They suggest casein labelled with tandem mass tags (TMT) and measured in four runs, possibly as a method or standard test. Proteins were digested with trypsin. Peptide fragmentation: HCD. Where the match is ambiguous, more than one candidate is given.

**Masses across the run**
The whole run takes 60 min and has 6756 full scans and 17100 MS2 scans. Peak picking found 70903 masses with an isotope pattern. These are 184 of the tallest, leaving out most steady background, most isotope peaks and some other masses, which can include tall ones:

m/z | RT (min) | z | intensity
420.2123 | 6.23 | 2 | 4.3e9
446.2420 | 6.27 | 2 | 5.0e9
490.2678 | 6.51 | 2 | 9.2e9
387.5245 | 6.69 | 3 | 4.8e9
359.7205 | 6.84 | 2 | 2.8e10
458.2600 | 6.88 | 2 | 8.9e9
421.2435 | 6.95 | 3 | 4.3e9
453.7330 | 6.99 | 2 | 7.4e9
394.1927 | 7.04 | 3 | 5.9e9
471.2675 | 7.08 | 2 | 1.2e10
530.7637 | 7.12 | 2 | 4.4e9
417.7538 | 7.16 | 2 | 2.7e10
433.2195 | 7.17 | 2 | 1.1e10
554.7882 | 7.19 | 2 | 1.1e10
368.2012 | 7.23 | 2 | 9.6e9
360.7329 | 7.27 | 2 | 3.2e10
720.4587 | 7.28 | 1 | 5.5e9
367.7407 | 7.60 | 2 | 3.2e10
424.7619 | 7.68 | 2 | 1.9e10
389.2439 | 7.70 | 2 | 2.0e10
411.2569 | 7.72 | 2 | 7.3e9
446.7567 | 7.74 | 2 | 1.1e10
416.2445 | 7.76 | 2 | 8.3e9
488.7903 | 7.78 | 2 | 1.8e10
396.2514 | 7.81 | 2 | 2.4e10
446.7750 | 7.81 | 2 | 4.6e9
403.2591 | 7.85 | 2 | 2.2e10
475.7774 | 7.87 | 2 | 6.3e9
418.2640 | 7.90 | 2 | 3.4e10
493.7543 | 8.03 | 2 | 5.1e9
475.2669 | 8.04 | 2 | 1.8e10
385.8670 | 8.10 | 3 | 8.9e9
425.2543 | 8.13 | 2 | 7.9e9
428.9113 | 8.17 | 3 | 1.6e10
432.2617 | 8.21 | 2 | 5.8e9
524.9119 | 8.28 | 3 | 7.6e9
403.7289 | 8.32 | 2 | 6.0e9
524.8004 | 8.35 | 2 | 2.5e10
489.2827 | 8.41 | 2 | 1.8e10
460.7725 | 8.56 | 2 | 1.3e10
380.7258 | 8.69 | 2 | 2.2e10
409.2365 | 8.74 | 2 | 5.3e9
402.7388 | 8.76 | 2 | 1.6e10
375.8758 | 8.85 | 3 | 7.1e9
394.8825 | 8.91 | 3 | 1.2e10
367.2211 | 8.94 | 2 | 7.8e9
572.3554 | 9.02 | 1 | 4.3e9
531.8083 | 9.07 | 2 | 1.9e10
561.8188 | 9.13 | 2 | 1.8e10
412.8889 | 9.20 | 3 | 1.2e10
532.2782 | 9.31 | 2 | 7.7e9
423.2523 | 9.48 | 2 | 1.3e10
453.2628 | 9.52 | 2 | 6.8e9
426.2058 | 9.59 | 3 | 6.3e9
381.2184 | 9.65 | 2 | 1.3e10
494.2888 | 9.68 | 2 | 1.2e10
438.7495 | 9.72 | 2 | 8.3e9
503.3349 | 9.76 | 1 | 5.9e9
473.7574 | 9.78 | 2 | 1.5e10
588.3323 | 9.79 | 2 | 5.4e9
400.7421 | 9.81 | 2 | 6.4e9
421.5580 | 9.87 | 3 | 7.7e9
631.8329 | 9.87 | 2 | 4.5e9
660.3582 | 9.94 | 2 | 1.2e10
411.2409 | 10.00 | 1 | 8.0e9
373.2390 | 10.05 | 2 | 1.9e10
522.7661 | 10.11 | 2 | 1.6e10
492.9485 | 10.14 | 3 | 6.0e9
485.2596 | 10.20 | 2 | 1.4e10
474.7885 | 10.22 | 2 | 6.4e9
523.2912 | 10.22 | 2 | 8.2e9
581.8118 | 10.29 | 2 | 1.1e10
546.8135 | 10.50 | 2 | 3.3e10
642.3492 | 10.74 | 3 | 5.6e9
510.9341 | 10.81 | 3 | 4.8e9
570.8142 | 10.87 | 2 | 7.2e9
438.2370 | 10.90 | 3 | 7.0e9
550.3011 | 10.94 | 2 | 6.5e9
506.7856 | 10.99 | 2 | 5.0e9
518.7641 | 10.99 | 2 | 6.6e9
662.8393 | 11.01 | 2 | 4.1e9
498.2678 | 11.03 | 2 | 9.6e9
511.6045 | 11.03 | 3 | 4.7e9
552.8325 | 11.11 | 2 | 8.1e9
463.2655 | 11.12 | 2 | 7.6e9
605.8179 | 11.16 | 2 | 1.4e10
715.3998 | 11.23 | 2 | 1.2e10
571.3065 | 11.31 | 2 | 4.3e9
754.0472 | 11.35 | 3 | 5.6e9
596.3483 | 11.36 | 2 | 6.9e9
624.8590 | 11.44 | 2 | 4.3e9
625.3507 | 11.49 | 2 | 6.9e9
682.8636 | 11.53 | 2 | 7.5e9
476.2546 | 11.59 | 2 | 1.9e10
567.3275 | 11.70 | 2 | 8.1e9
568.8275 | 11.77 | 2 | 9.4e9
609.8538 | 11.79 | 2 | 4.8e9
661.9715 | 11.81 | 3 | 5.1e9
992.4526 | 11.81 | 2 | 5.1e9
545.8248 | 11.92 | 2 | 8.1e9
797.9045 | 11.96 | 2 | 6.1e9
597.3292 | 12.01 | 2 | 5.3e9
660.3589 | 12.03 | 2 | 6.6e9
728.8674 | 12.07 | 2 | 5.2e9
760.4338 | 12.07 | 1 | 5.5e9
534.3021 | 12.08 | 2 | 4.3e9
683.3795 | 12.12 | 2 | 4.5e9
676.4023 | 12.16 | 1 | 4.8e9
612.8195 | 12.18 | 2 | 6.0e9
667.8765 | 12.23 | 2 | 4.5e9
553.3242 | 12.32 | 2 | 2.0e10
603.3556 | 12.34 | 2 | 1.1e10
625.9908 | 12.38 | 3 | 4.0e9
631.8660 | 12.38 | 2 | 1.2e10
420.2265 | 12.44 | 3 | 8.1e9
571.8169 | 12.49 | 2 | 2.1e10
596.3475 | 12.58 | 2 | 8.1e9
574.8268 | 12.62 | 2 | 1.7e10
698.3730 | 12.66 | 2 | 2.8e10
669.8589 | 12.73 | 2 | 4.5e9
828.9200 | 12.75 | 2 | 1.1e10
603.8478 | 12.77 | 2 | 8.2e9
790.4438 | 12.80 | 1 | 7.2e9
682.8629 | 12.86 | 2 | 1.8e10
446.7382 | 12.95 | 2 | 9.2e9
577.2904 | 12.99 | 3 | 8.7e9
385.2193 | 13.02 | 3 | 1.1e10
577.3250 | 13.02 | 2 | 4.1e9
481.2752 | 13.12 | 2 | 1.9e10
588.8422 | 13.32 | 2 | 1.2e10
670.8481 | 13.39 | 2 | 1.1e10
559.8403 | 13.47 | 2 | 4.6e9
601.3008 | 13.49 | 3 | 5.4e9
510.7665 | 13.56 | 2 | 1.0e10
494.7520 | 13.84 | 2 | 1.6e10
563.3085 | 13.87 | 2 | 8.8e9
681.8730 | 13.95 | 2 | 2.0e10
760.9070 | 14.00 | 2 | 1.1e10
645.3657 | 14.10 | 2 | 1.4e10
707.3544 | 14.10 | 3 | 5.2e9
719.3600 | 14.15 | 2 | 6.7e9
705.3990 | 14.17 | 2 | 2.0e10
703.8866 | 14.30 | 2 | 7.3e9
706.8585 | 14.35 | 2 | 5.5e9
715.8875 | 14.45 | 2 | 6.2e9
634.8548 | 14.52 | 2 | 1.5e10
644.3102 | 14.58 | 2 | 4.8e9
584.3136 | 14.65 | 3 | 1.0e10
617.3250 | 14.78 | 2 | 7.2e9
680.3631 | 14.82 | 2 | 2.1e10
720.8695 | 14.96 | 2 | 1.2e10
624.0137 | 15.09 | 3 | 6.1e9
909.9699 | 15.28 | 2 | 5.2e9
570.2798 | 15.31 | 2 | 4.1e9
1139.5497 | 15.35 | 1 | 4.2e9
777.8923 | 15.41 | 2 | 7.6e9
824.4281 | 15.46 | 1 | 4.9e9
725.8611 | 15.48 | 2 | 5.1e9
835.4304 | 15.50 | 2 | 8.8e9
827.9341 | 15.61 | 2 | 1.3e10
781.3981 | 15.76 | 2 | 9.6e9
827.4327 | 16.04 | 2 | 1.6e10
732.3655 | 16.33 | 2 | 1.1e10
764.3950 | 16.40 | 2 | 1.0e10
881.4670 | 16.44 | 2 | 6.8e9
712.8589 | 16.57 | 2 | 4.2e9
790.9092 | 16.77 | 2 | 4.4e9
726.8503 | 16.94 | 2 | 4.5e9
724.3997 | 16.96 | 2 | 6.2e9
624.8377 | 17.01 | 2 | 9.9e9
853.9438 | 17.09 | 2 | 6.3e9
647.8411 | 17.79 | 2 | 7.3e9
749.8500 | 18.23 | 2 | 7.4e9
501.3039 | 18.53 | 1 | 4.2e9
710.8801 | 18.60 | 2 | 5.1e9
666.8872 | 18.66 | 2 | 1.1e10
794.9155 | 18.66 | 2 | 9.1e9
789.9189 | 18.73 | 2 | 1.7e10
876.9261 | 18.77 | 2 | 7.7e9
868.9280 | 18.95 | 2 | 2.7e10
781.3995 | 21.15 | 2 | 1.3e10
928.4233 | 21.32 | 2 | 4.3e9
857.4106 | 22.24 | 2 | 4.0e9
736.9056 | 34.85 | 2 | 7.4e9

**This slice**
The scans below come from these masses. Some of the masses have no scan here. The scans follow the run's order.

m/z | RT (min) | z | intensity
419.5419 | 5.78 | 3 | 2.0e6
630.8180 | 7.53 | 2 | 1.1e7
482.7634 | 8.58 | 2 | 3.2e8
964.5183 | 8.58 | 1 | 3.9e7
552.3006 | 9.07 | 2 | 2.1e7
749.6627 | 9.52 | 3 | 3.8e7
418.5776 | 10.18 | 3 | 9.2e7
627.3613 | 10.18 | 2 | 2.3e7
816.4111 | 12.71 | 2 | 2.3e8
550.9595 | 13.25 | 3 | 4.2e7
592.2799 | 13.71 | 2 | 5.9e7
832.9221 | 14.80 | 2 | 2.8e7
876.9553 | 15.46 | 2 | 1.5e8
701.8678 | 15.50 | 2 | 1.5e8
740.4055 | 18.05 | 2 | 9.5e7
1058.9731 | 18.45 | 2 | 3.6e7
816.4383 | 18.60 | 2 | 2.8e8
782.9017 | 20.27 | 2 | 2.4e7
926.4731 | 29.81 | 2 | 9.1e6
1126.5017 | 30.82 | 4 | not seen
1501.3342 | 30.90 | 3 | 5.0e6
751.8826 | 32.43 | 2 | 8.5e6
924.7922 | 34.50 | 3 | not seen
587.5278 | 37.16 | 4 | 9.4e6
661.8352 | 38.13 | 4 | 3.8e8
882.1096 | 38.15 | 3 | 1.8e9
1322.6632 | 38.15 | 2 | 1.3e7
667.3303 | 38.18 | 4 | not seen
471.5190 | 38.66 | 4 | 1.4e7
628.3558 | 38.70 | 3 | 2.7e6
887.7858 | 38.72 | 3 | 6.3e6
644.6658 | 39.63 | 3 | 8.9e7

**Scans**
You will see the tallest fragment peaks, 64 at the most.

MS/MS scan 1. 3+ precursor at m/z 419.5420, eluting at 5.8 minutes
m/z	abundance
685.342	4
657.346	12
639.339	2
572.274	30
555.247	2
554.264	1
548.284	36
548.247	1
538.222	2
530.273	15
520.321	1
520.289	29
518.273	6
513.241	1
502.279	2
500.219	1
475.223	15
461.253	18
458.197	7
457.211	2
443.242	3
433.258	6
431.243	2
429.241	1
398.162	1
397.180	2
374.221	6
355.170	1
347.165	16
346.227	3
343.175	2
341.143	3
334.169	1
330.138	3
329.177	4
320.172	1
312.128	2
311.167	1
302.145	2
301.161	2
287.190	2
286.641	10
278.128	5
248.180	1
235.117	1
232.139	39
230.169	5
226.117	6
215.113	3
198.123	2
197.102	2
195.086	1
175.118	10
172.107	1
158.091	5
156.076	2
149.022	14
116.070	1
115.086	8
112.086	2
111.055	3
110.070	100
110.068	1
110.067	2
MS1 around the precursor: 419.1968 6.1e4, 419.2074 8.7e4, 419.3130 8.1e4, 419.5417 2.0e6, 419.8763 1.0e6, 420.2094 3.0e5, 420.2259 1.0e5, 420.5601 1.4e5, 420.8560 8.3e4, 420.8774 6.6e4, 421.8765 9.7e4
Labelled peaks: 175.118 y1 +R | 232.139 y2 +G | 347.165 y3 +D | 475.223 y4 +Q | 572.274 y5 +P | 286.641 y5++ | 355.170 y6++ +H | 287.190 b1 +[+229.1629]-G | 374.221 b2 +S | 461.253 b3 +S | 548.284 b4 +S | 685.342 b5 +H | 343.175 b5++ | 513.241 b8++ +PQD | 158.091 y1-NH3 | 215.113 y2-NH3 | 330.138 y3-NH3 | 457.211 y4-H2O | 458.197 y4-NH3 | 554.264 y5-H2O | 555.247 y5-NH3 | 278.128 y5-NH3++ | 443.242 b3-H2O | 530.273 b4-H2O | 334.169 b5-H2O++ | 346.227 a2 | 433.258 a3 | 520.289 a4 | 657.346 a5 | 198.123 internal PQ-CO | 226.117 internal PQ | 235.117 internal HP | 312.128 internal SSH | 341.143 internal PQD | 398.162 internal PQDG | 110.070 imm(H) | 112.086 imm(R-NH3) | 230.169 whole tag
Top hit: [+229.1629]-GSSSHPQDGR, probability 0.99

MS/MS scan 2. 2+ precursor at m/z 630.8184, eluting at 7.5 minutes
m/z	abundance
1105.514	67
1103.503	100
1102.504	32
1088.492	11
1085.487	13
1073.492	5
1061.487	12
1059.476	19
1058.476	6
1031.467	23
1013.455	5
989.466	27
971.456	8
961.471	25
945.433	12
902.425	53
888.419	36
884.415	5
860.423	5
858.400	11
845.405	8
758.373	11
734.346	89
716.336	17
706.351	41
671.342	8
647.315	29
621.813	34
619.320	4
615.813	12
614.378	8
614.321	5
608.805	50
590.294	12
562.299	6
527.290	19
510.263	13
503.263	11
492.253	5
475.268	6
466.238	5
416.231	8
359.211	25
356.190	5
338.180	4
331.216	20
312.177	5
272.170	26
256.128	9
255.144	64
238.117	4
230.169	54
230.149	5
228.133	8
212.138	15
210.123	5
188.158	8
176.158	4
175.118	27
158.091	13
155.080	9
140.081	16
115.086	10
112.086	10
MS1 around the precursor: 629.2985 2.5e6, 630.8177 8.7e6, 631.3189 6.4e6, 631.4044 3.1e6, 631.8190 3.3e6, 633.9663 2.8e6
Labelled peaks: 175.118 y1 +R | 272.170 y2 +P | 527.290 y5 +PGT | 614.321 y6 +S | 671.342 y7 +G | 758.373 y8 +S | 845.405 y9 +S | 902.425 y10 +G | 359.211 b1 +[+229.1629]-E | 416.231 b2 +G | 503.263 b3 +S | 590.294 b4 +S | 647.315 b5 +G | 734.346 b6 +S | 888.419 b8 +PG | 989.466 b9 +T | 158.091 y1-NH3 | 255.144 y2-NH3 | 356.190 y3-NH3 | 510.263 y5-NH3 | 884.415 y10-H2O | 716.336 b6-H2O | 971.456 b9-H2O | 331.216 a1 | 475.268 a3 | 562.299 a4 | 619.320 a5 | 706.351 a6 | 860.423 a8 | 961.471 a9 | 621.813 p-H2O++ | 155.080 internal PG | 238.117 internal PGT-H2O | 256.128 internal PGT | 112.086 imm(R-NH3) | 230.169 whole tag
Top hit: [+229.1629]-EGSSGSPGTPR, probability 0.99

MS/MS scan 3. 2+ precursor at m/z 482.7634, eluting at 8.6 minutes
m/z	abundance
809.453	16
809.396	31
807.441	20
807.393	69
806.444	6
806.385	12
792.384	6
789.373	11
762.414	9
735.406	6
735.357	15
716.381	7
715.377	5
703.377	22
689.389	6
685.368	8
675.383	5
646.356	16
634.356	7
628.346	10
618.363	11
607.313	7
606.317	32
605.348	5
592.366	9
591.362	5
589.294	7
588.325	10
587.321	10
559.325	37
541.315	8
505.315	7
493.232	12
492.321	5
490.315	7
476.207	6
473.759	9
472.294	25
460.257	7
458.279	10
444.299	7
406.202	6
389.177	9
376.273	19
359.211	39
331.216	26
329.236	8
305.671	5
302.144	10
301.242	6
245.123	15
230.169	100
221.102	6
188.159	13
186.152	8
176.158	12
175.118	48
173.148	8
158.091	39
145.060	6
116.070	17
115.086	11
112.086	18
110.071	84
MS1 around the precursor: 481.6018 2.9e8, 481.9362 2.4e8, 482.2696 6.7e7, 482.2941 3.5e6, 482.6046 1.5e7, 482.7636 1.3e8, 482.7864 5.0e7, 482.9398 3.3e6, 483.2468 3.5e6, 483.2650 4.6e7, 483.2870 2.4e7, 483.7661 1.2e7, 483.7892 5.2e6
Labelled peaks: 175.118 y1 +R | 406.202 y4 +SGS | 493.232 y5 +S | 606.317 y6 +L | 359.211 b1 +[+229.1629]-E | 472.294 b2 +L | 559.325 b3 +S | 646.356 b4 +S | 703.377 b5 +G | 158.091 y1-NH3 | 245.123 y2-NH3 | 302.144 y3-NH3 | 389.177 y4-NH3 | 476.207 y5-NH3 | 589.294 y6-NH3 | 541.315 b3-H2O | 628.346 b4-H2O | 685.368 b5-H2O | 331.216 a1 | 444.299 a2 | 618.363 a4 | 675.383 a5 | 473.759 p-H2O++ | 112.086 imm(R-NH3) | 230.169 whole tag
Top hit: [+229.1629]-ELSSGSR, probability 0.99

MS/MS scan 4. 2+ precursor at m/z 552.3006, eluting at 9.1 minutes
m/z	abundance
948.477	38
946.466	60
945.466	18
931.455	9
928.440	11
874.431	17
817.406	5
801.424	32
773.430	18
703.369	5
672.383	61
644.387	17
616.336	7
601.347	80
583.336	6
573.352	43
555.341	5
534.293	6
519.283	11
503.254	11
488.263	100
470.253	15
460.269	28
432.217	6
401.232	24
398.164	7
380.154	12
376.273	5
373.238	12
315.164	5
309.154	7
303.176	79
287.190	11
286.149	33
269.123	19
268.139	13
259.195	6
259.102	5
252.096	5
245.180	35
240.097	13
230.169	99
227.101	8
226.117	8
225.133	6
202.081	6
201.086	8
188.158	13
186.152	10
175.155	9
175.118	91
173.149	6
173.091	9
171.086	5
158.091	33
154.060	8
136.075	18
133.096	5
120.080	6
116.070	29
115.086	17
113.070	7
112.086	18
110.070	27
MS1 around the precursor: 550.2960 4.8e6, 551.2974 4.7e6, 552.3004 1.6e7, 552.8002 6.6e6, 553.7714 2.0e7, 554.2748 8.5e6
Labelled peaks: 175.118 y1 +R | 303.176 y2 +Q | 432.217 y3 +E | 503.254 y4 +A | 616.336 y5 +L | 703.369 y6 +S | 817.406 y7 +N | 287.190 b1 +[+229.1629]-G | 401.232 b2 +N | 488.263 b3 +S | 601.347 b4 +L | 672.383 b5 +A | 801.424 b6 +E | 158.091 y1-NH3 | 286.149 y2-NH3 | 470.253 b3-H2O | 583.336 b4-H2O | 259.195 a1 | 373.238 a2 | 460.269 a3 | 573.352 a4 | 644.387 a5 | 773.430 a6 | 173.091 internal AE-CO | 201.086 internal AE | 202.081 internal NS | 315.164 internal NSL | 112.086 imm(R-NH3) | 230.169 whole tag
Top hit: [+229.1629]-GNSLAEQR, probability 0.99

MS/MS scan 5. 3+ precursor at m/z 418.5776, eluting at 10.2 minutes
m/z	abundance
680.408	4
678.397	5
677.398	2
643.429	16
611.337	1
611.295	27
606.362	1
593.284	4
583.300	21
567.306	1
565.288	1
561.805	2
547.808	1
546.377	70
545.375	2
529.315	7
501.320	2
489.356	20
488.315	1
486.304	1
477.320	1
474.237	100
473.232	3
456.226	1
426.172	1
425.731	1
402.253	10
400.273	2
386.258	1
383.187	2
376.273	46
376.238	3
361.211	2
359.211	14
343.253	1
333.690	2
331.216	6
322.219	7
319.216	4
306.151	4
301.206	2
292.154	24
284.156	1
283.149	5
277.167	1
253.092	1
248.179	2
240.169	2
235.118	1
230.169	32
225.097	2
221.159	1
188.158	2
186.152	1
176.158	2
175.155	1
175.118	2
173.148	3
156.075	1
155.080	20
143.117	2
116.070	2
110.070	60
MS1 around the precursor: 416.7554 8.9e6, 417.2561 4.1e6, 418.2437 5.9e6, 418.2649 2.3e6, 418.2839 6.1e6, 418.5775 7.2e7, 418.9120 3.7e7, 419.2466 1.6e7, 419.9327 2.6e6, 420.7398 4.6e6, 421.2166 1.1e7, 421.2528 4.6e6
Labelled peaks: 376.273 y1 +K[+229.1629] | 489.356 y2 +I | 546.377 y3 +G | 643.429 y4 +P | 322.219 y4++ | 359.211 b1 +[+229.1629]-E | 474.237 b2 +D | 611.295 b3 +H | 306.151 b3++ | 383.187 b5++ +PG | 456.226 b2-H2O | 593.284 b3-H2O | 331.216 a1 | 583.300 a3 | 155.080 internal PG | 225.097 internal DH-CO | 235.118 internal HP | 253.092 internal DH | 110.070 imm(H) | 230.169 whole tag
Top hit: [+229.1629]-EDHPGIK[+229.1629], probability 0.99

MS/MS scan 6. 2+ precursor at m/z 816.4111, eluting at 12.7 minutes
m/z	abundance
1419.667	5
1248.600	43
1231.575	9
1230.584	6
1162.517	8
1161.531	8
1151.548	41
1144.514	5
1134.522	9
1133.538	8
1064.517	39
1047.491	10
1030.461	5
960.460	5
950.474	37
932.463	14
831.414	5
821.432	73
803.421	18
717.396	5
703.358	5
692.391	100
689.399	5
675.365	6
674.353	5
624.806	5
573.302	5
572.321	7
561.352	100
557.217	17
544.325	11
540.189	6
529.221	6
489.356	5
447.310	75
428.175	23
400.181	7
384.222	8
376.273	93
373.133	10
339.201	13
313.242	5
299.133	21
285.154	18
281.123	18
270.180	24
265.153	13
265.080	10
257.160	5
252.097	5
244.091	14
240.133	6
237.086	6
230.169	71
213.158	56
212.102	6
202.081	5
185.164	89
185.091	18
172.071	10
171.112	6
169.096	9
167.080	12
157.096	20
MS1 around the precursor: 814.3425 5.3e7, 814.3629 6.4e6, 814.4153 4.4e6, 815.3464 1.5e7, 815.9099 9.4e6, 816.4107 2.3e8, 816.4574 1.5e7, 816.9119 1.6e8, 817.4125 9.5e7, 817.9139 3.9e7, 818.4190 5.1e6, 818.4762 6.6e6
Labelled peaks: 376.273 y1 +K[+229.1629] | 447.310 y2 +A | 561.352 y3 +N | 692.391 y4 +M | 821.432 y5 +E | 950.474 y6 +E | 1064.517 y7 +N | 1151.548 y8 +S | 1248.600 y9 +P | 624.806 y9++ | 1419.667 y11 +GN | 213.158 b2 +VL | 270.180 b3 +G | 384.222 b4 +N | 544.325 y3-NH3 | 675.365 y4-NH3 | 803.421 y5-H2O | 932.463 y6-H2O | 1047.491 y7-NH3 | 1133.538 y8-H2O | 1134.522 y8-NH3 | 1230.584 y9-H2O | 1231.575 y9-NH3 | 185.164 a2 | 157.096 internal PS-CO | 167.080 internal PS-H2O | 171.112 internal LG | 172.071 internal GN | 185.091 internal PS | 202.081 internal SN | 212.102 internal NP | 244.091 internal NE | 281.123 internal NPS-H2O | 285.154 internal LGN | 299.133 internal NPS | 373.133 internal NEE | 428.175 internal PSNE | 557.217 internal PSNEE | 230.169 whole tag
Top hit: VLGNPSNEEMNAK[+229.1629], probability 0.99

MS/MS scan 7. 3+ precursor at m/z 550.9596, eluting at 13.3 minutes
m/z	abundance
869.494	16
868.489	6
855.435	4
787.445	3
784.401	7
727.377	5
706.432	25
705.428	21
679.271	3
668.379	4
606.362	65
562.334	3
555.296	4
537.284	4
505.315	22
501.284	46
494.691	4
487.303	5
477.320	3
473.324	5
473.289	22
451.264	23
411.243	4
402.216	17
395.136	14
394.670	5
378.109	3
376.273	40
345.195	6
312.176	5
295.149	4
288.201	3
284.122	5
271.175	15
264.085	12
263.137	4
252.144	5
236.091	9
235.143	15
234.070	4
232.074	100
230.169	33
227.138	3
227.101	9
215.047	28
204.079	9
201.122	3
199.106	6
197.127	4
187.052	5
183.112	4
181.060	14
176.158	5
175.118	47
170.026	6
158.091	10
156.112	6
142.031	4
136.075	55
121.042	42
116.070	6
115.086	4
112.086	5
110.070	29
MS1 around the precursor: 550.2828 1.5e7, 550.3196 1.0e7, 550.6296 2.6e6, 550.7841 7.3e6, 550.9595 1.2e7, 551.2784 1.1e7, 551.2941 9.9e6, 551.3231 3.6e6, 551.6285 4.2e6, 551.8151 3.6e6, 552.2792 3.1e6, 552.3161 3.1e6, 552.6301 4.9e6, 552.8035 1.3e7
Labelled peaks: nothing assigned
Top hit: no confident match

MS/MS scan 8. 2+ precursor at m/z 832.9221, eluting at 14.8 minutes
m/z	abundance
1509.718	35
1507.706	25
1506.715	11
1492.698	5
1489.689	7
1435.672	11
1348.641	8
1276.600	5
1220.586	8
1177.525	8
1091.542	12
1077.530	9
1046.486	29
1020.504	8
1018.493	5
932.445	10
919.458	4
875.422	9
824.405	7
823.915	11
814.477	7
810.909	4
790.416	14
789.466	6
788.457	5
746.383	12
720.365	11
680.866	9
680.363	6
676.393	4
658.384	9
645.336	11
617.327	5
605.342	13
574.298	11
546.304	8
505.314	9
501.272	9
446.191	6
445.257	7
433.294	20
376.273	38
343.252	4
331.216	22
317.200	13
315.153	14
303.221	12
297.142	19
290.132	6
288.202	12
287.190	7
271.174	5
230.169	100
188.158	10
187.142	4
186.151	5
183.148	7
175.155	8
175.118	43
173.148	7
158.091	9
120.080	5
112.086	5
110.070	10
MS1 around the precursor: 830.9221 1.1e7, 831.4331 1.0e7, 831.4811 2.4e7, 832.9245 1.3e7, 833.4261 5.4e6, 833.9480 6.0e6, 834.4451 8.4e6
Labelled peaks: 175.118 y1 +R | 288.202 y2 +L | 790.416 y7 | 919.458 y8 +E | 1020.504 y9 +T | 1091.542 y10 +A | 1220.586 y11 +E | 1348.641 y12 +Q | 317.200 b1 +[+229.1629]-S | 445.257 b2 +Q | 574.298 b3 +E | 645.336 b4 +A | 746.383 b5 +T | 875.422 b6 +E | 932.445 b7 +G | 1046.486 b8 +N | 1177.525 b9 +M | 1276.600 b10 +V | 158.091 y1-NH3 | 271.174 y2-NH3 | 546.304 a3 | 1018.493 a8 | 823.915 p-H2O++ | 824.405 p-NH3++ | 112.086 imm(R-NH3) | 230.169 whole tag
Top hit: [+229.1629]-SQEATEGNMVTLR, probability 0.99

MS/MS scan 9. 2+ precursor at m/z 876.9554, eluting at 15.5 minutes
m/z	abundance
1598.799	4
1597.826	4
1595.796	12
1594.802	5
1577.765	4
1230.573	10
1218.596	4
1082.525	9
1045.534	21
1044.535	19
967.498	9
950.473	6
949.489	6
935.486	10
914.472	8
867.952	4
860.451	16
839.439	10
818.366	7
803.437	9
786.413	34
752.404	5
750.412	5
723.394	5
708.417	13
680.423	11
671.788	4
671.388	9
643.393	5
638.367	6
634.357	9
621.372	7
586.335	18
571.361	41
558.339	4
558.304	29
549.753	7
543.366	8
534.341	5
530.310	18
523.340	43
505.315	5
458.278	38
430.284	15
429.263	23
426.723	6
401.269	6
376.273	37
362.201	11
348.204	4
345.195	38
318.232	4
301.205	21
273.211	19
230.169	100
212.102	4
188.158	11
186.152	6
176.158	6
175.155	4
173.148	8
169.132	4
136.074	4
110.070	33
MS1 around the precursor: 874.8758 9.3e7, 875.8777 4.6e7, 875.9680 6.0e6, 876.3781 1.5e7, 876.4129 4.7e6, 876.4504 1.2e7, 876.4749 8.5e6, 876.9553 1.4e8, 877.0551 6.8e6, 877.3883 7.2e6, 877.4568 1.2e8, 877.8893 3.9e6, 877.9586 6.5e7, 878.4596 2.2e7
Labelled peaks: 376.273 y1 +K[+229.1629] | 523.340 y2 +F | 638.367 y3 +D | 752.404 y4 +N | 839.439 y5 +S | 967.498 y6 +Q | 1082.525 y7 +D | 301.205 b1 +[+229.1629]-A | 429.263 b2 +Q | 558.304 b3 +E | 671.388 b4 +I | 786.413 b5 +D | 914.472 b6 +Q | 1230.573 b9 +SND | 949.489 y6-H2O | 950.473 y6-NH3 | 273.211 a1 | 401.269 a2 | 530.310 a3 | 643.393 a4 | 867.952 p-H2O++ | 230.169 whole tag
Top hit: [+229.1629]-AQEIDQSNDFK[+229.1629], probability 0.99

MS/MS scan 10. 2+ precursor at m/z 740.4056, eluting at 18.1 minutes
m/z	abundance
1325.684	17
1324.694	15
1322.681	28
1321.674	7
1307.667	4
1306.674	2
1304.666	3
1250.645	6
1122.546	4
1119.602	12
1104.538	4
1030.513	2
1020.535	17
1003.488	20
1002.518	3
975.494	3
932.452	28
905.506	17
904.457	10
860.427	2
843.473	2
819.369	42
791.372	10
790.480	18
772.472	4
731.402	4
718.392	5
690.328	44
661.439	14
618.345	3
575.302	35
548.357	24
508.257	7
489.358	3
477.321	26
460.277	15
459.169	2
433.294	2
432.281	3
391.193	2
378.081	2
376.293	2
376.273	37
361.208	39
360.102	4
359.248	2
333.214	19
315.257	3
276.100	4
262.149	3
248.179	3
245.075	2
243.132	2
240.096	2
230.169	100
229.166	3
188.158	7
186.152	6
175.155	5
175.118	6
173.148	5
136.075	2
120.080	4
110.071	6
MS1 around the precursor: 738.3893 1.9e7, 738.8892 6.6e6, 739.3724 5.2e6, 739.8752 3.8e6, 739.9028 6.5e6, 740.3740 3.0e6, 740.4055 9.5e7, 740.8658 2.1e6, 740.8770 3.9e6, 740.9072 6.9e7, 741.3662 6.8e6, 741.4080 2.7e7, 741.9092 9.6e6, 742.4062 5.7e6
Labelled peaks: 376.273 y1 +K[+229.1629] | 477.321 y2 +T | 548.357 y3 +A | 661.439 y4 +L | 790.480 y5 +E | 905.506 y6 +D | 1020.535 y7 +D | 1119.602 y8 +V | 361.208 b1 +[+229.1629]-M | 460.277 b2 +V | 575.302 b3 +D | 690.328 b4 +D | 819.369 b5 +E | 932.452 b6 +L | 1003.488 b7 +A | 1104.538 b8 +T | 359.248 y1-NH3 | 772.472 y5-H2O | 1002.518 y7-H2O | 333.214 a1 | 432.281 a2 | 791.372 a5 | 904.457 a6 | 975.494 a7 | 731.402 p-H2O++ | 243.132 internal EL | 245.075 internal DE | 360.102 internal DDE | 459.169 internal VDDE | 230.169 whole tag
Top hit: [+229.1629]-MVDDELATK[+229.1629], probability 0.99

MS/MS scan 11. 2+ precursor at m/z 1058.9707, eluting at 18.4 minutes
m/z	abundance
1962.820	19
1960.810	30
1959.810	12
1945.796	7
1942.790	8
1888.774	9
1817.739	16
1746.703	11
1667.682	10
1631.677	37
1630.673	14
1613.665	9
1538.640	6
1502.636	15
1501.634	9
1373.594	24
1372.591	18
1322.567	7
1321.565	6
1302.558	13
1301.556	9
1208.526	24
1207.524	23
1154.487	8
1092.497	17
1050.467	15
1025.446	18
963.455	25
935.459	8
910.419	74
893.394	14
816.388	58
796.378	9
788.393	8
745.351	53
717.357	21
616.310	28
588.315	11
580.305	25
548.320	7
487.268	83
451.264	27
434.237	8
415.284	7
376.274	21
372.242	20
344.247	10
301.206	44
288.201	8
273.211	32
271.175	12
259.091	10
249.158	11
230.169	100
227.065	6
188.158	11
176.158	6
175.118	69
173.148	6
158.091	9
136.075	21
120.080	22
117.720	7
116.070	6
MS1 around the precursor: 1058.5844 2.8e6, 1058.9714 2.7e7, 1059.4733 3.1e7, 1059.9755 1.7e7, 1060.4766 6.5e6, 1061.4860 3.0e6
Labelled peaks: 175.118 y1 +R | 288.201 y2 +I | 451.264 y3 +Y | 580.305 y4 +E | 796.378 y6 +SE | 910.419 y7 +N | 1025.446 y8 +D | 1154.487 y9 +E | 1301.556 y10 +F | 1372.591 y11 +A | 1501.634 y12 +E | 1630.673 y13 +E | 301.206 b1 +[+229.1629]-A | 372.242 b2 +A | 487.268 b3 +D | 616.310 b4 +E | 745.351 b5 +E | 816.388 b6 +A | 963.455 b7 +F | 1092.497 b8 +E | 1207.524 b9 +D | 1321.565 b10 +N | 158.091 y1-NH3 | 271.175 y2-NH3 | 434.237 y3-NH3 | 893.394 y7-NH3 | 273.211 a1 | 344.247 a2 | 588.315 a4 | 717.357 a5 | 788.393 a6 | 935.459 a7 | 1050.467 p-NH3++ | 259.091 internal EE | 120.080 imm(F) | 136.075 imm(Y) | 230.169 whole tag | 1208.526 b9 isotope | 1302.558 y10 isotope | 1322.567 b10 isotope | 1373.594 y11 isotope | 1502.636 y12 isotope
Top hit: [+229.1629]-AADEEAFEDNSEEYIR, probability 0.99

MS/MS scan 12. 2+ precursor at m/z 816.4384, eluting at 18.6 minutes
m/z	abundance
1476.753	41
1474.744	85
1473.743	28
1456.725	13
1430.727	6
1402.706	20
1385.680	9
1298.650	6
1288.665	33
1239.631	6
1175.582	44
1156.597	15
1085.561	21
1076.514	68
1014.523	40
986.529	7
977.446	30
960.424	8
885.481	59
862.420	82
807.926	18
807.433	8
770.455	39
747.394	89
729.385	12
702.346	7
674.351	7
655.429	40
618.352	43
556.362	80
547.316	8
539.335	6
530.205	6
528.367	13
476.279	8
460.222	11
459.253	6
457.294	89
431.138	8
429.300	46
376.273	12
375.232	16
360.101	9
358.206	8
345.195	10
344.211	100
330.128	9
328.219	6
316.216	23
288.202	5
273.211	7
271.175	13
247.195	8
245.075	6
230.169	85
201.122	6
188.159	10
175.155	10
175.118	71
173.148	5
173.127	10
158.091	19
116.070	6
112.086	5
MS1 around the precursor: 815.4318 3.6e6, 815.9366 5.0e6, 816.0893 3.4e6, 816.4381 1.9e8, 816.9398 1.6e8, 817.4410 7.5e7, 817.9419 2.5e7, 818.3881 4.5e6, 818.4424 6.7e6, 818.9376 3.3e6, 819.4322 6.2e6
Labelled peaks: 175.118 y1 +R | 288.202 y2 +L | 375.232 y3 +S | 476.279 y4 +T | 547.316 y5 +A | 618.352 y6 +A | 747.394 y7 +E | 862.420 y8 +D | 977.446 y9 +D | 1076.514 y10 +V | 1175.582 y11 +V | 1288.665 y12 +L | 344.211 b1 +[+229.1629]-N | 457.294 b2 +L | 556.362 b3 +V | 655.429 b4 +V | 770.455 b5 +D | 885.481 b6 +D | 1014.523 b7 +E | 1085.561 b8 +A | 1156.597 b9 +A | 158.091 y1-NH3 | 271.175 y2-NH3 | 358.206 y3-NH3 | 459.253 y4-NH3 | 729.385 y7-H2O | 960.424 y9-NH3 | 539.335 b3-NH3 | 1239.631 b10-H2O | 316.216 a1 | 429.300 a2 | 528.367 a3 | 986.529 a7 | 807.433 p-H2O++ | 807.926 p-NH3++ | 173.127 internal SL-CO | 201.122 internal SL | 245.075 internal DE | 330.128 internal VDD | 360.101 internal DDE | 431.138 internal DDEA | 112.086 imm(R-NH3) | 230.169 whole tag
Top hit: [+229.1629]-NLVVDDEAATSLR, probability 0.99

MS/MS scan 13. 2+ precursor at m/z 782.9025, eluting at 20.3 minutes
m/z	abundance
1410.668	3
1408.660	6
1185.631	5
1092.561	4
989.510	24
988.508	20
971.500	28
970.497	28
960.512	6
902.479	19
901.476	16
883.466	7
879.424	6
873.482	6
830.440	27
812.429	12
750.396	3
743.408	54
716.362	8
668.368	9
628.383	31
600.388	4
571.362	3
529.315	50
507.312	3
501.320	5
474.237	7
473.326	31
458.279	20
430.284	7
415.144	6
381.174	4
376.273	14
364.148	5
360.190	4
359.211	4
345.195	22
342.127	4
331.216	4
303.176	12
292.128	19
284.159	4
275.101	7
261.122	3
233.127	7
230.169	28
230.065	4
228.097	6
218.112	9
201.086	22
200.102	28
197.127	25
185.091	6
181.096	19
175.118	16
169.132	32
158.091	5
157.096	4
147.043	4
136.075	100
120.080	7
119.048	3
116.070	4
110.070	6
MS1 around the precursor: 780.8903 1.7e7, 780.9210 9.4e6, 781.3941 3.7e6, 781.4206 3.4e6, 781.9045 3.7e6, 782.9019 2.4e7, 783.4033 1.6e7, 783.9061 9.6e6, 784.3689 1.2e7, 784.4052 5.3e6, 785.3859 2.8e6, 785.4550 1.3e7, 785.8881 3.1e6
Labelled peaks: 218.112 y2 +QA | 381.174 y3 +Y | 345.195 b1 +[+229.1629]-D | 458.279 b2 +L | 529.315 b3 +A | 628.383 b4 +V | 743.408 b5 +D | 830.440 b6 +S | 901.476 b7 +A | 988.508 b8 +S | 200.102 y2-H2O | 201.086 y2-NH3 | 364.148 y3-NH3 | 812.429 b6-H2O | 883.466 b7-H2O | 970.497 b8-H2O | 430.284 a2 | 501.320 a3 | 600.388 a4 | 873.482 a7 | 960.512 a8 | 157.096 internal SP-CO | 169.132 internal PV-CO | 185.091 internal SP | 197.127 internal PV | 284.159 internal SPV | 292.128 internal YQ | 360.190 internal PVY | 136.075 imm(Y) | 230.169 whole tag | 902.479 b7 isotope | 971.500 b8-H2O isotope | 989.510 b8 isotope
Top hit: [+229.1629]-DLAVDSASPVYQA, probability 0.99

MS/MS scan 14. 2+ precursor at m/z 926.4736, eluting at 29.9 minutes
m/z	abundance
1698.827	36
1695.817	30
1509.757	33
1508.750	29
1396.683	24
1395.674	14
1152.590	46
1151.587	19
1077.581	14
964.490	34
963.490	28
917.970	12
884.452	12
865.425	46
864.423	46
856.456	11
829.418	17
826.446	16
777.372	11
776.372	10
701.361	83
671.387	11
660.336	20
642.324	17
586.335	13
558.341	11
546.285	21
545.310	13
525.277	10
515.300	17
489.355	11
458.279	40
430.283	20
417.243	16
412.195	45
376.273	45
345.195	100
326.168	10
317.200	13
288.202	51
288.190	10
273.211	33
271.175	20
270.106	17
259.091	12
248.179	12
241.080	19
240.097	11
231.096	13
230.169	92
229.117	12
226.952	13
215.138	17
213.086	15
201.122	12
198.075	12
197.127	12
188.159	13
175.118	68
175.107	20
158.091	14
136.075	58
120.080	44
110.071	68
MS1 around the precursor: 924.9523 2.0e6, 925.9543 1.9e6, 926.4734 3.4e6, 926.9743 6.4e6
Labelled peaks: 175.118 y1 +R | 288.202 y2 +L | 417.243 y3 +E | 546.285 y4 +E | 776.372 y6 +TE | 1151.587 y9 +YVL | 345.195 b1 +[+229.1629]-D | 458.279 b2 +L | 515.300 b3 +G | 586.335 b4 +A | 701.361 b5 +D | 864.423 b6 +Y | 963.490 b7 +V | 158.091 y1-NH3 | 271.175 y2-NH3 | 317.200 a1 | 430.283 a2 | 558.341 a4 | 917.970 p-NH3++ | 197.127 internal LT-H2O | 213.086 internal TE-H2O | 215.138 internal LT | 231.096 internal TE | 241.080 internal EE-H2O | 259.091 internal EE | 136.075 imm(Y) | 230.169 whole tag | 865.425 b6 isotope | 964.490 b7 isotope
Top hit: [+229.1629]-DLGADYVLTEEELR, probability 0.99

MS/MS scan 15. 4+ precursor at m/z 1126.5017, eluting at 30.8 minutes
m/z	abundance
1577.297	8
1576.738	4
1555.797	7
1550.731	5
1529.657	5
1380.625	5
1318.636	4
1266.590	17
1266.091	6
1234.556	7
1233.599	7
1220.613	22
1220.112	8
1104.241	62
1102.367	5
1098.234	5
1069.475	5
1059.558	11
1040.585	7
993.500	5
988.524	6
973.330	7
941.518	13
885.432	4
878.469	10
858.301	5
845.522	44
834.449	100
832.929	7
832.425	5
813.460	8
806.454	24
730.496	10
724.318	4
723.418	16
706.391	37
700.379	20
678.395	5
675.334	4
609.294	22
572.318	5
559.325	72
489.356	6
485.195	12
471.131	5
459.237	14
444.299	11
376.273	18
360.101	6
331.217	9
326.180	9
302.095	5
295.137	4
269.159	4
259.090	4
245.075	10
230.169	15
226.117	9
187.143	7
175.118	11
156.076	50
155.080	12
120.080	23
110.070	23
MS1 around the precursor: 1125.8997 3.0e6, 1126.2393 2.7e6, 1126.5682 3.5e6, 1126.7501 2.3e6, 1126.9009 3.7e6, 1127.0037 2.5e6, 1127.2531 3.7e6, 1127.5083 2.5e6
Labelled peaks: 156.076 y1 +H | 269.159 y2 +L | 326.180 y3 +G | 609.294 y6 +GPE | 724.318 y7 +D | 993.500 y9 +RL | 1380.625 y12 +EEE | 1550.731 y14 +GL | 1069.475 y20++ | 331.217 b1 +[+229.1629]-T | 444.299 b2 +I | 559.325 b3 +D | 706.391 b4 +F | 834.449 b5 +Q | 988.524 b7 +PG | 1059.558 b8 +A | 1318.636 b11 +SGD | 1234.556 y11-NH3 | 678.395 a4 | 806.454 a5 | 155.080 internal PG | 226.117 internal QP | 245.075 internal DE | 259.090 internal EE | 302.095 internal GDE | 360.101 internal EDD | 485.195 internal PGASGD | 110.070 imm(H) | 120.080 imm(F) | 230.169 whole tag
Top hit: [+229.1629]-TIDFQPGASGDEEDDEVTLDGEEGNTGLEEERLDGPEGLH via the M+2 peak, probability 0.90

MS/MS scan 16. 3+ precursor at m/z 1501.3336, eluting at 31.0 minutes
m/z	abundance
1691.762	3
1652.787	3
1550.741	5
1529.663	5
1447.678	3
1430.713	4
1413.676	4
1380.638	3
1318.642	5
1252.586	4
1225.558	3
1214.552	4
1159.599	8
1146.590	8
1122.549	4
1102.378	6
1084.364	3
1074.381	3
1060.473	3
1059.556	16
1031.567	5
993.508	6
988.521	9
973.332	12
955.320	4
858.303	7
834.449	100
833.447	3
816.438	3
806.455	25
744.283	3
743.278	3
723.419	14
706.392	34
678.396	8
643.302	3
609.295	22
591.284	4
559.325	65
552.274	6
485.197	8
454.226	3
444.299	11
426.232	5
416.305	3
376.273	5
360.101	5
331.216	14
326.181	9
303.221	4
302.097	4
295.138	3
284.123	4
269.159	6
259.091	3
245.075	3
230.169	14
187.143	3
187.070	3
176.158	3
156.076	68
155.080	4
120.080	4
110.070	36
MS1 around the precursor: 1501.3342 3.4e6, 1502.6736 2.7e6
Labelled peaks: 156.076 y1 +H | 269.159 y2 +L | 326.181 y3 +G | 552.274 y5 +PE | 609.295 y6 +G | 993.508 y9 +RLD | 1122.549 y10 +E | 1380.638 y12 +EE | 1550.741 y14 +GL | 331.216 b1 +[+229.1629]-T | 444.299 b2 +I | 559.325 b3 +D | 706.392 b4 +F | 834.449 b5 +Q | 988.521 b7 +PG | 1059.556 b8 +A | 1146.590 b9 +S | 1318.642 b11 +GD | 1447.678 b12 +E | 1691.762 b14 +ED | 591.284 y6-H2O | 1060.473 y20-H2O++ | 816.438 b5-H2O | 303.221 a1 | 416.305 a2 | 678.396 a4 | 806.455 a5 | 1031.567 a8 | 155.080 internal PG | 187.070 internal GE | 245.075 internal DE | 259.091 internal EE | 284.123 internal GPE | 302.097 internal GDE | 360.101 internal EDD | 485.197 internal PGASGD | 110.070 imm(H) | 120.080 imm(F) | 230.169 whole tag
Top hit: [+229.1629]-TIDFQPGASGDEEDDEVTLDGEEGNTGLEEERLDGPEGLH via the M+1 peak, probability 0.98

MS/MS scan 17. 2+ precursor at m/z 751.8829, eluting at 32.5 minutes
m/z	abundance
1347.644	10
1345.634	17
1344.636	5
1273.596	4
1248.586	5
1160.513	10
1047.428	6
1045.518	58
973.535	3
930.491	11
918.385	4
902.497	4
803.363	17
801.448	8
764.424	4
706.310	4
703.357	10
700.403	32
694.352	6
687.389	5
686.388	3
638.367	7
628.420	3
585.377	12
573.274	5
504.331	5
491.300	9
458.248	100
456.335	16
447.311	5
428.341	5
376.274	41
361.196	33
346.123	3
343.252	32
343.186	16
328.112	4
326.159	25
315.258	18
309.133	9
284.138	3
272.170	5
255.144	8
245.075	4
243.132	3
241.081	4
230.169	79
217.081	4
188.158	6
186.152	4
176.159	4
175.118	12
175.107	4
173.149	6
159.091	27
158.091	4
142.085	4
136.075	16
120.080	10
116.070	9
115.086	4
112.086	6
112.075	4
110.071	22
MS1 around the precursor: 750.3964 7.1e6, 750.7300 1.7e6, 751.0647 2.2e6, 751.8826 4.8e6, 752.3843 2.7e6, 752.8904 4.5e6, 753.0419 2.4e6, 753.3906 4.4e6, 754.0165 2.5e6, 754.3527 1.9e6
Labelled peaks: 116.070 y1 +P | 272.170 y2 +R | 458.248 y3 +W | 573.274 y4 +D | 803.363 y6 +TE | 918.385 y7 +D | 1047.428 y8 +E | 1160.513 y9 +I | 343.252 b1 +[+229.1629]-L | 456.335 b2 +I | 585.377 b3 +E | 700.403 b4 +D | 801.448 b5 +T | 930.491 b6 +E | 1045.518 b7 +D | 694.352 b9++ +WR | 255.144 y2-NH3 | 315.258 a1 | 428.341 a2 | 902.497 a6 | 217.081 internal DT | 243.132 internal IE | 245.075 internal ED | 328.112 internal EDT-H2O | 343.186 internal WR | 346.123 internal EDT | 112.086 imm(R-NH3) | 159.091 imm(W) | 230.169 whole tag
Top hit: [+229.1629]-LIEDTEDWRP, probability 0.99

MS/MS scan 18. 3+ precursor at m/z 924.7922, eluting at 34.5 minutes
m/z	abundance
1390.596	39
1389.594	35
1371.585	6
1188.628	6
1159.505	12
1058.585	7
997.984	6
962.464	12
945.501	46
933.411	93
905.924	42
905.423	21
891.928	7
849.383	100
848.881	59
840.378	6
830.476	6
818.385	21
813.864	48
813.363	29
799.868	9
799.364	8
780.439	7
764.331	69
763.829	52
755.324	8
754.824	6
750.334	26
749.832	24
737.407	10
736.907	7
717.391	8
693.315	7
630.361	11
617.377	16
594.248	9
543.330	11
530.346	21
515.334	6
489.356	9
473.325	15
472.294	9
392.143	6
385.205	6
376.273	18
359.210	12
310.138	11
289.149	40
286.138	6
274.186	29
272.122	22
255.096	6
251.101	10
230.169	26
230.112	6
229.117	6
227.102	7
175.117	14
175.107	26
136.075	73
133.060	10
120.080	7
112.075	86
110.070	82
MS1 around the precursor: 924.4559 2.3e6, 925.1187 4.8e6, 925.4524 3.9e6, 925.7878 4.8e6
Labelled peaks: 376.273 y1 +K[+229.1629] | 473.325 y2 +P | 530.346 y3 +G | 617.377 y4 +S | 780.439 y5 +Y | 515.334 b3 +[+229.1629]-SVV | 630.361 b4 +D | 717.391 b5 +S | 830.476 b6 +L | 945.501 b7 +D | 1058.585 b8 +I | 849.383 y13-NH3++ | 905.924 y14-NH3++ | 136.075 imm(Y) | 230.169 whole tag
Top hit: [+229.1629]-SVVDSLDIESMTIEDEYSGPK[+229.1629], probability 0.99

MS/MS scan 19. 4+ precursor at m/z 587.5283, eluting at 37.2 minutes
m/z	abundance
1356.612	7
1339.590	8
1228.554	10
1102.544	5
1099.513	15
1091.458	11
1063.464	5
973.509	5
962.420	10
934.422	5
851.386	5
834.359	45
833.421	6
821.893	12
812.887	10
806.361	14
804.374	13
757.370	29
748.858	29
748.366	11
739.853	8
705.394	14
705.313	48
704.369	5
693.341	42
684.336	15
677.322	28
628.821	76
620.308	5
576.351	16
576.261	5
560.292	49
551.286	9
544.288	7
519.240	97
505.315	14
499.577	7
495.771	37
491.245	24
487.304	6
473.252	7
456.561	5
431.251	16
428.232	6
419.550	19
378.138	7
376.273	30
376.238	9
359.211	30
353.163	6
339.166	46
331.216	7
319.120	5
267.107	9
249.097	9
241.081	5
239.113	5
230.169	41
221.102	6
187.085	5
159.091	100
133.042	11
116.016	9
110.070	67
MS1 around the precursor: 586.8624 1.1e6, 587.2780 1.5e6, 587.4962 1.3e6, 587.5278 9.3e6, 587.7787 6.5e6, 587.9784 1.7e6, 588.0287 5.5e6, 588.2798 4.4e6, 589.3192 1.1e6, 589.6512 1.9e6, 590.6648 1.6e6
Labelled peaks: 376.273 y1 +K[+229.1629] | 505.315 y2 +E | 576.351 y3 +A | 705.394 y4 +E | 431.251 y5++ +R | 495.771 y6++ +E | 560.292 y7++ +E | 628.821 y8++ +H | 419.550 y8+++ | 693.341 y9++ +E | 757.370 y10++ +Q | 821.893 y11++ +E | 359.211 b1 +[+229.1629]-E | 519.240 b2 +C[+57.0215] | 705.313 b3 +W | 834.359 b4 +E | 962.420 b5 +Q | 1091.458 b6 +E | 487.304 y2-H2O | 973.509 y6-NH3 | 1102.544 y7-NH3 | 551.286 y7-H2O++ | 620.308 y8-NH3++ | 684.336 y9-H2O++ | 748.366 y10-H2O++ | 748.858 y10-NH3++ | 812.887 y11-H2O++ | 331.216 a1 | 491.245 a2 | 677.322 a3 | 806.361 a4 | 934.422 a5 | 1063.464 a6 | 239.113 internal EH-CO | 249.097 internal EH-H2O | 267.107 internal EH | 110.070 imm(H) | 133.042 imm(C(cam)) | 159.091 imm(W) | 230.169 whole tag
Top hit: [+229.1629]-EC[+57.0215]WEQEHEEREAEK[+229.1629], probability 0.99

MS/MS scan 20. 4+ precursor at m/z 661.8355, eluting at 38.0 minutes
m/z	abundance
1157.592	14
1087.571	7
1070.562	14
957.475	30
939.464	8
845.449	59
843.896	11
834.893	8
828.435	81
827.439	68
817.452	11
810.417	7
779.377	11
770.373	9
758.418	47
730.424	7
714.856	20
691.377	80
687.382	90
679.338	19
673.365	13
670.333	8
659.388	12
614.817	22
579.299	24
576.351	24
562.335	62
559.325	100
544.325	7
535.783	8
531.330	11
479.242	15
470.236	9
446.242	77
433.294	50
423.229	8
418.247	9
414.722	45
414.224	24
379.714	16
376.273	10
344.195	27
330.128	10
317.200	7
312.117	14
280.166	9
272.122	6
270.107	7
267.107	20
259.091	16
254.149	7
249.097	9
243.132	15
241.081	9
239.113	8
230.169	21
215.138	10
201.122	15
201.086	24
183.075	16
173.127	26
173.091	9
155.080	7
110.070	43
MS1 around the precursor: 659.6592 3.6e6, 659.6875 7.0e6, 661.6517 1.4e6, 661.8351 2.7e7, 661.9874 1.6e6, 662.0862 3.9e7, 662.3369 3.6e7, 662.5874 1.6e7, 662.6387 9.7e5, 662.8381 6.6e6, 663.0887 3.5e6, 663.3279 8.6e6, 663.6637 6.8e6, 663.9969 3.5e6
Labelled peaks: 376.273 y1 +K[+229.1629] | 433.294 y2 +G | 562.335 y3 +E | 691.377 y4 +E | 828.435 y5 +H | 414.722 y5++ | 957.475 y6 +E | 479.242 y6++ | 1070.562 y7 +L | 535.783 y7++ | 1157.592 y8 +S | 579.299 y8++ | 614.817 y9++ +A | 679.338 y10++ +E | 714.856 y11++ +A | 779.377 y12++ +E | 843.896 y13++ +E | 317.200 b1 +[+229.1629]-S | 446.242 b2 +E | 559.325 b3 +L | 687.382 b4 +Q | 758.418 b5 +A | 845.449 b6 +S | 1087.571 b8 +LE | 544.325 y3-H2O | 673.365 y4-H2O | 810.417 y5-H2O | 939.464 y6-H2O | 470.236 y6-H2O++ | 670.333 y10-H2O++ | 770.373 y12-H2O++ | 834.893 y13-H2O++ | 827.439 b6-H2O | 418.247 a2 | 531.330 a3 | 659.388 a4 | 730.424 a5 | 817.452 a6 | 173.091 internal EA-CO | 173.127 internal SL-CO | 183.075 internal EA-H2O | 201.086 internal EA | 201.122 internal SL | 215.138 internal EL-CO | 239.113 internal EH-CO | 241.081 internal EE-H2O | 243.132 internal EL | 249.097 internal EH-H2O | 259.091 internal EE | 267.107 internal EH | 272.122 internal AEA | 312.117 internal EEA-H2O | 330.128 internal EEA | 110.070 imm(H) | 230.169 whole tag
Top hit: [+229.1629]-SELQASLEEAEASLEHEEGK[+229.1629], probability 0.99

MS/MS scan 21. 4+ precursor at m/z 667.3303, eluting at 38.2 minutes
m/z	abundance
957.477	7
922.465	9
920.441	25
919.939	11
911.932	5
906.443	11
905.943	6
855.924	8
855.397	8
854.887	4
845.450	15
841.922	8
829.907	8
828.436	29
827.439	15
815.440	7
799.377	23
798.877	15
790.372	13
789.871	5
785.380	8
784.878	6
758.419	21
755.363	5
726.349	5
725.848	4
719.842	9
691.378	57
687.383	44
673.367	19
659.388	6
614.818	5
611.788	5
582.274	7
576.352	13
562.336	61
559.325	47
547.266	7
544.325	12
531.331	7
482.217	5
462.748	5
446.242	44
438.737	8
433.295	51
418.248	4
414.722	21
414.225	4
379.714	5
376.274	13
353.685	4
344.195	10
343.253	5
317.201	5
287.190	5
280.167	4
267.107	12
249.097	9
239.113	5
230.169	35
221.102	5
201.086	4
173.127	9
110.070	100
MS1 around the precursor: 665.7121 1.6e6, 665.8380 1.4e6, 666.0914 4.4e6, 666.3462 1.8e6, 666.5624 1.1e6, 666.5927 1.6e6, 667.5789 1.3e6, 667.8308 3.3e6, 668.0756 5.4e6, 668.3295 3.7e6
Against scan 20, the neutral mass is about 21.98 Da heavier. Recurring here: scan 20's y1, y2, y3, y4, y5, y5++, y6 and y9++. Moved by the same mass, divided by the ion's charge: scan 20's y12++ to 790.372, y13++ to 854.887.
Labelled peaks: 376.274 y1 +K[+229.1629] | 433.295 y2 +G | 562.336 y3 +E | 691.378 y4 +E | 828.436 y5 +H | 414.722 y5++ | 957.477 y6 +E | 614.818 y9++ +ASL | 790.372 y12++ +E[+21.9819]AE | 854.887 y13++ +E | 317.201 b1 +[+229.1629]-S | 446.242 b2 +E | 559.325 b3 +L | 687.383 b4 +Q | 758.419 b5 +A | 845.450 b6 +S | 544.325 y3-H2O | 673.367 y4-H2O | 827.439 b6-H2O | 418.248 a2 | 531.331 a3 | 659.388 a4 | 201.086 internal AE | 239.113 internal EH-CO | 249.097 internal EH-H2O | 267.107 internal EH | 110.070 imm(H) | 230.169 whole tag
Top hit: [+229.1629]-SELQASLEEAEASLEHEEGK[+229.1629] with a sodium ion in place of a proton (+21.982 Da) (unlocalised), probability 0.90

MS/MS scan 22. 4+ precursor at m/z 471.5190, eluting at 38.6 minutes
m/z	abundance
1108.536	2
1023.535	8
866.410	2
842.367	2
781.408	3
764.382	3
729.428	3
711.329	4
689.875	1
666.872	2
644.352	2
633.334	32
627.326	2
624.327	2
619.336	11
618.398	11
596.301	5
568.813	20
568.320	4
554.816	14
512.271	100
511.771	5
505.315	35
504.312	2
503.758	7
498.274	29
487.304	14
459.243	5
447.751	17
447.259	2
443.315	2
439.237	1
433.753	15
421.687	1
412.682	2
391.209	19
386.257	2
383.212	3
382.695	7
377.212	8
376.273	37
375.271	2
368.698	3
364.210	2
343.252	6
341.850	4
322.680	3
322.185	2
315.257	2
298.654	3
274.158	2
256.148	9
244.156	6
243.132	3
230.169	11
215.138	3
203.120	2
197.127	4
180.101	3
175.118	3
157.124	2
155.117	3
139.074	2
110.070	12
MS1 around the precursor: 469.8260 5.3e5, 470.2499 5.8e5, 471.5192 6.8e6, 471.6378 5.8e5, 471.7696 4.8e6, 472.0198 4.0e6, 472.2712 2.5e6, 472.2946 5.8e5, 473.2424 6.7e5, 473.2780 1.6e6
Labelled peaks: 376.273 y1 +K[+229.1629] | 505.315 y2 +E | 618.398 y3 +L | 644.352 b3 +[+229.1629]-ERE | 322.680 b3++ | 781.408 b4 +H | 391.209 b4++ | 447.751 b5++ +L | 1023.535 b6 +E | 512.271 b6++ | 341.850 b6+++ | 568.813 b7++ +I | 633.334 b8++ +E | 689.875 b9++ +L | 487.304 y2-H2O | 244.156 y2-H2O++ | 729.428 y4-H2O | 627.326 b3-NH3 | 764.382 b4-NH3 | 382.695 b4-NH3++ | 439.237 b5-NH3++ | 503.758 b6-NH3++ | 624.327 b8-H2O++ | 215.138 internal LE-CO | 243.132 internal LE | 110.070 imm(H) | 230.169 whole tag
Top hit: [+229.1629]-EREHLEIELEK[+229.1629], probability 0.99

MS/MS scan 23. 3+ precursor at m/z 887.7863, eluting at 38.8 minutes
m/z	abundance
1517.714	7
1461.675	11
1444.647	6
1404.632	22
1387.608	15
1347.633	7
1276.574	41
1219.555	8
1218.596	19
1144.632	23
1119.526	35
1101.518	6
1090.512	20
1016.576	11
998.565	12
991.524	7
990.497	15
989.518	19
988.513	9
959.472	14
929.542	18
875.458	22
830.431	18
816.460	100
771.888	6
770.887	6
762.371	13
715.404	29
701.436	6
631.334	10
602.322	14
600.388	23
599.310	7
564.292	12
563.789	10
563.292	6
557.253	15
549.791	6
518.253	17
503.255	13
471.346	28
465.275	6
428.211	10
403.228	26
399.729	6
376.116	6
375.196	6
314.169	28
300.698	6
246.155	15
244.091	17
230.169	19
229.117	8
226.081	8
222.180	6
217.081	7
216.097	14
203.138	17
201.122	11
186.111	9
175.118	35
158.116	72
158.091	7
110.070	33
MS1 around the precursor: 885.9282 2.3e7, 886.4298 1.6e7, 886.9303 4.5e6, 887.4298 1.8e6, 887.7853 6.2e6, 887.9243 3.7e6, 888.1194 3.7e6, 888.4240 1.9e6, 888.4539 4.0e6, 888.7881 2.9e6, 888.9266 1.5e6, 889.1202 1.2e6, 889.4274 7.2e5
Labelled peaks: 175.118 y1 +R | 246.155 y2 +A | 375.196 y3 +E | 503.255 y4 +Q | 602.322 y5 +V | 715.404 y6 +I | 830.431 y7 +D | 959.472 y8 +E | 1090.512 y9 +M | 1219.555 y10 +E | 1276.574 y11 +G | 1404.632 y12 +Q | 1517.714 y13 +I | 471.346 b2 +K[+229.1629]L | 600.388 b3 +E | 300.698 b3++ | 701.436 b4 +T | 816.460 b5 +D | 929.542 b6 +I | 465.275 b6++ | 1016.576 b7 +S | 1144.632 b8 +Q | 158.091 y1-NH3 | 1387.608 y12-NH3 | 399.729 b5-H2O++ | 998.565 b7-H2O | 201.122 internal IS | 216.097 internal SQ | 217.081 internal TD | 229.117 internal DI | 376.116 internal MED | 428.211 internal IQGE | 230.169 whole tag
Top hit: K[+229.1629]LETDISQIQGEMEDIVQEAR, probability 0.98

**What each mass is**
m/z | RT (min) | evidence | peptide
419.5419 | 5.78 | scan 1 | [+229.1629]-GSSSHPQDGR
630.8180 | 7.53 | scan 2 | [+229.1629]-EGSSGSPGTPR
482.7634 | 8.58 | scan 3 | [+229.1629]-ELSSGSR
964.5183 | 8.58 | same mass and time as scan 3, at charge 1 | [+229.1629]-ELSSGSR
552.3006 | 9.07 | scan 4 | [+229.1629]-GNSLAEQR
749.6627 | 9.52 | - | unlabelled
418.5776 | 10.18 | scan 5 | [+229.1629]-EDHPGIK[+229.1629]
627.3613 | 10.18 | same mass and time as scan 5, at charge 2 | [+229.1629]-EDHPGIK[+229.1629]
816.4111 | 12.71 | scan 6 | VLGNPSNEEMNAK[+229.1629]
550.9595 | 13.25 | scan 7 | unlabelled
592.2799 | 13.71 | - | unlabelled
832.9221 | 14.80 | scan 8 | [+229.1629]-SQEATEGNMVTLR
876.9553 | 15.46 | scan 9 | [+229.1629]-AQEIDQSNDFK[+229.1629]
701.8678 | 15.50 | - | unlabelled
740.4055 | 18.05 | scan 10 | [+229.1629]-MVDDELATK[+229.1629]
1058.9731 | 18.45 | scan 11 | [+229.1629]-AADEEAFEDNSEEYIR
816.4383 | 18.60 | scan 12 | [+229.1629]-NLVVDDEAATSLR
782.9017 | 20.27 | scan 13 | [+229.1629]-DLAVDSASPVYQA
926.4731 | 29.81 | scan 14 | [+229.1629]-DLGADYVLTEEELR
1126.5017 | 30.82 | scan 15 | [+229.1629]-TIDFQPGASGDEEDDEVTLDGEEGNTGLEEERLDGPEGLH via the M+2 peak
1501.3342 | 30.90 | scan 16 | [+229.1629]-TIDFQPGASGDEEDDEVTLDGEEGNTGLEEERLDGPEGLH via the M+1 peak
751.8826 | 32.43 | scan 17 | [+229.1629]-LIEDTEDWRP
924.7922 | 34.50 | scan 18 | [+229.1629]-SVVDSLDIESMTIEDEYSGPK[+229.1629]
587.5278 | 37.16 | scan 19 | [+229.1629]-EC[+57.0215]WEQEHEEREAEK[+229.1629]
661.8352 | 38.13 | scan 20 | [+229.1629]-SELQASLEEAEASLEHEEGK[+229.1629]
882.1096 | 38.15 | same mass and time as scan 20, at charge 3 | [+229.1629]-SELQASLEEAEASLEHEEGK[+229.1629]
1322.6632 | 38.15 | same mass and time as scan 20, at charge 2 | [+229.1629]-SELQASLEEAEASLEHEEGK[+229.1629]
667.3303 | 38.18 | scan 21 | [+229.1629]-SELQASLEEAEASLEHEEGK[+229.1629] with a sodium ion in place of a proton (+21.982 Da) (unlocalised)
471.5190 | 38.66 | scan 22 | [+229.1629]-EREHLEIELEK[+229.1629]
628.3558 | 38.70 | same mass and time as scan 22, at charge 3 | [+229.1629]-EREHLEIELEK[+229.1629]
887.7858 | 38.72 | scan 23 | K[+229.1629]LETDISQIQGEMEDIVQEAR
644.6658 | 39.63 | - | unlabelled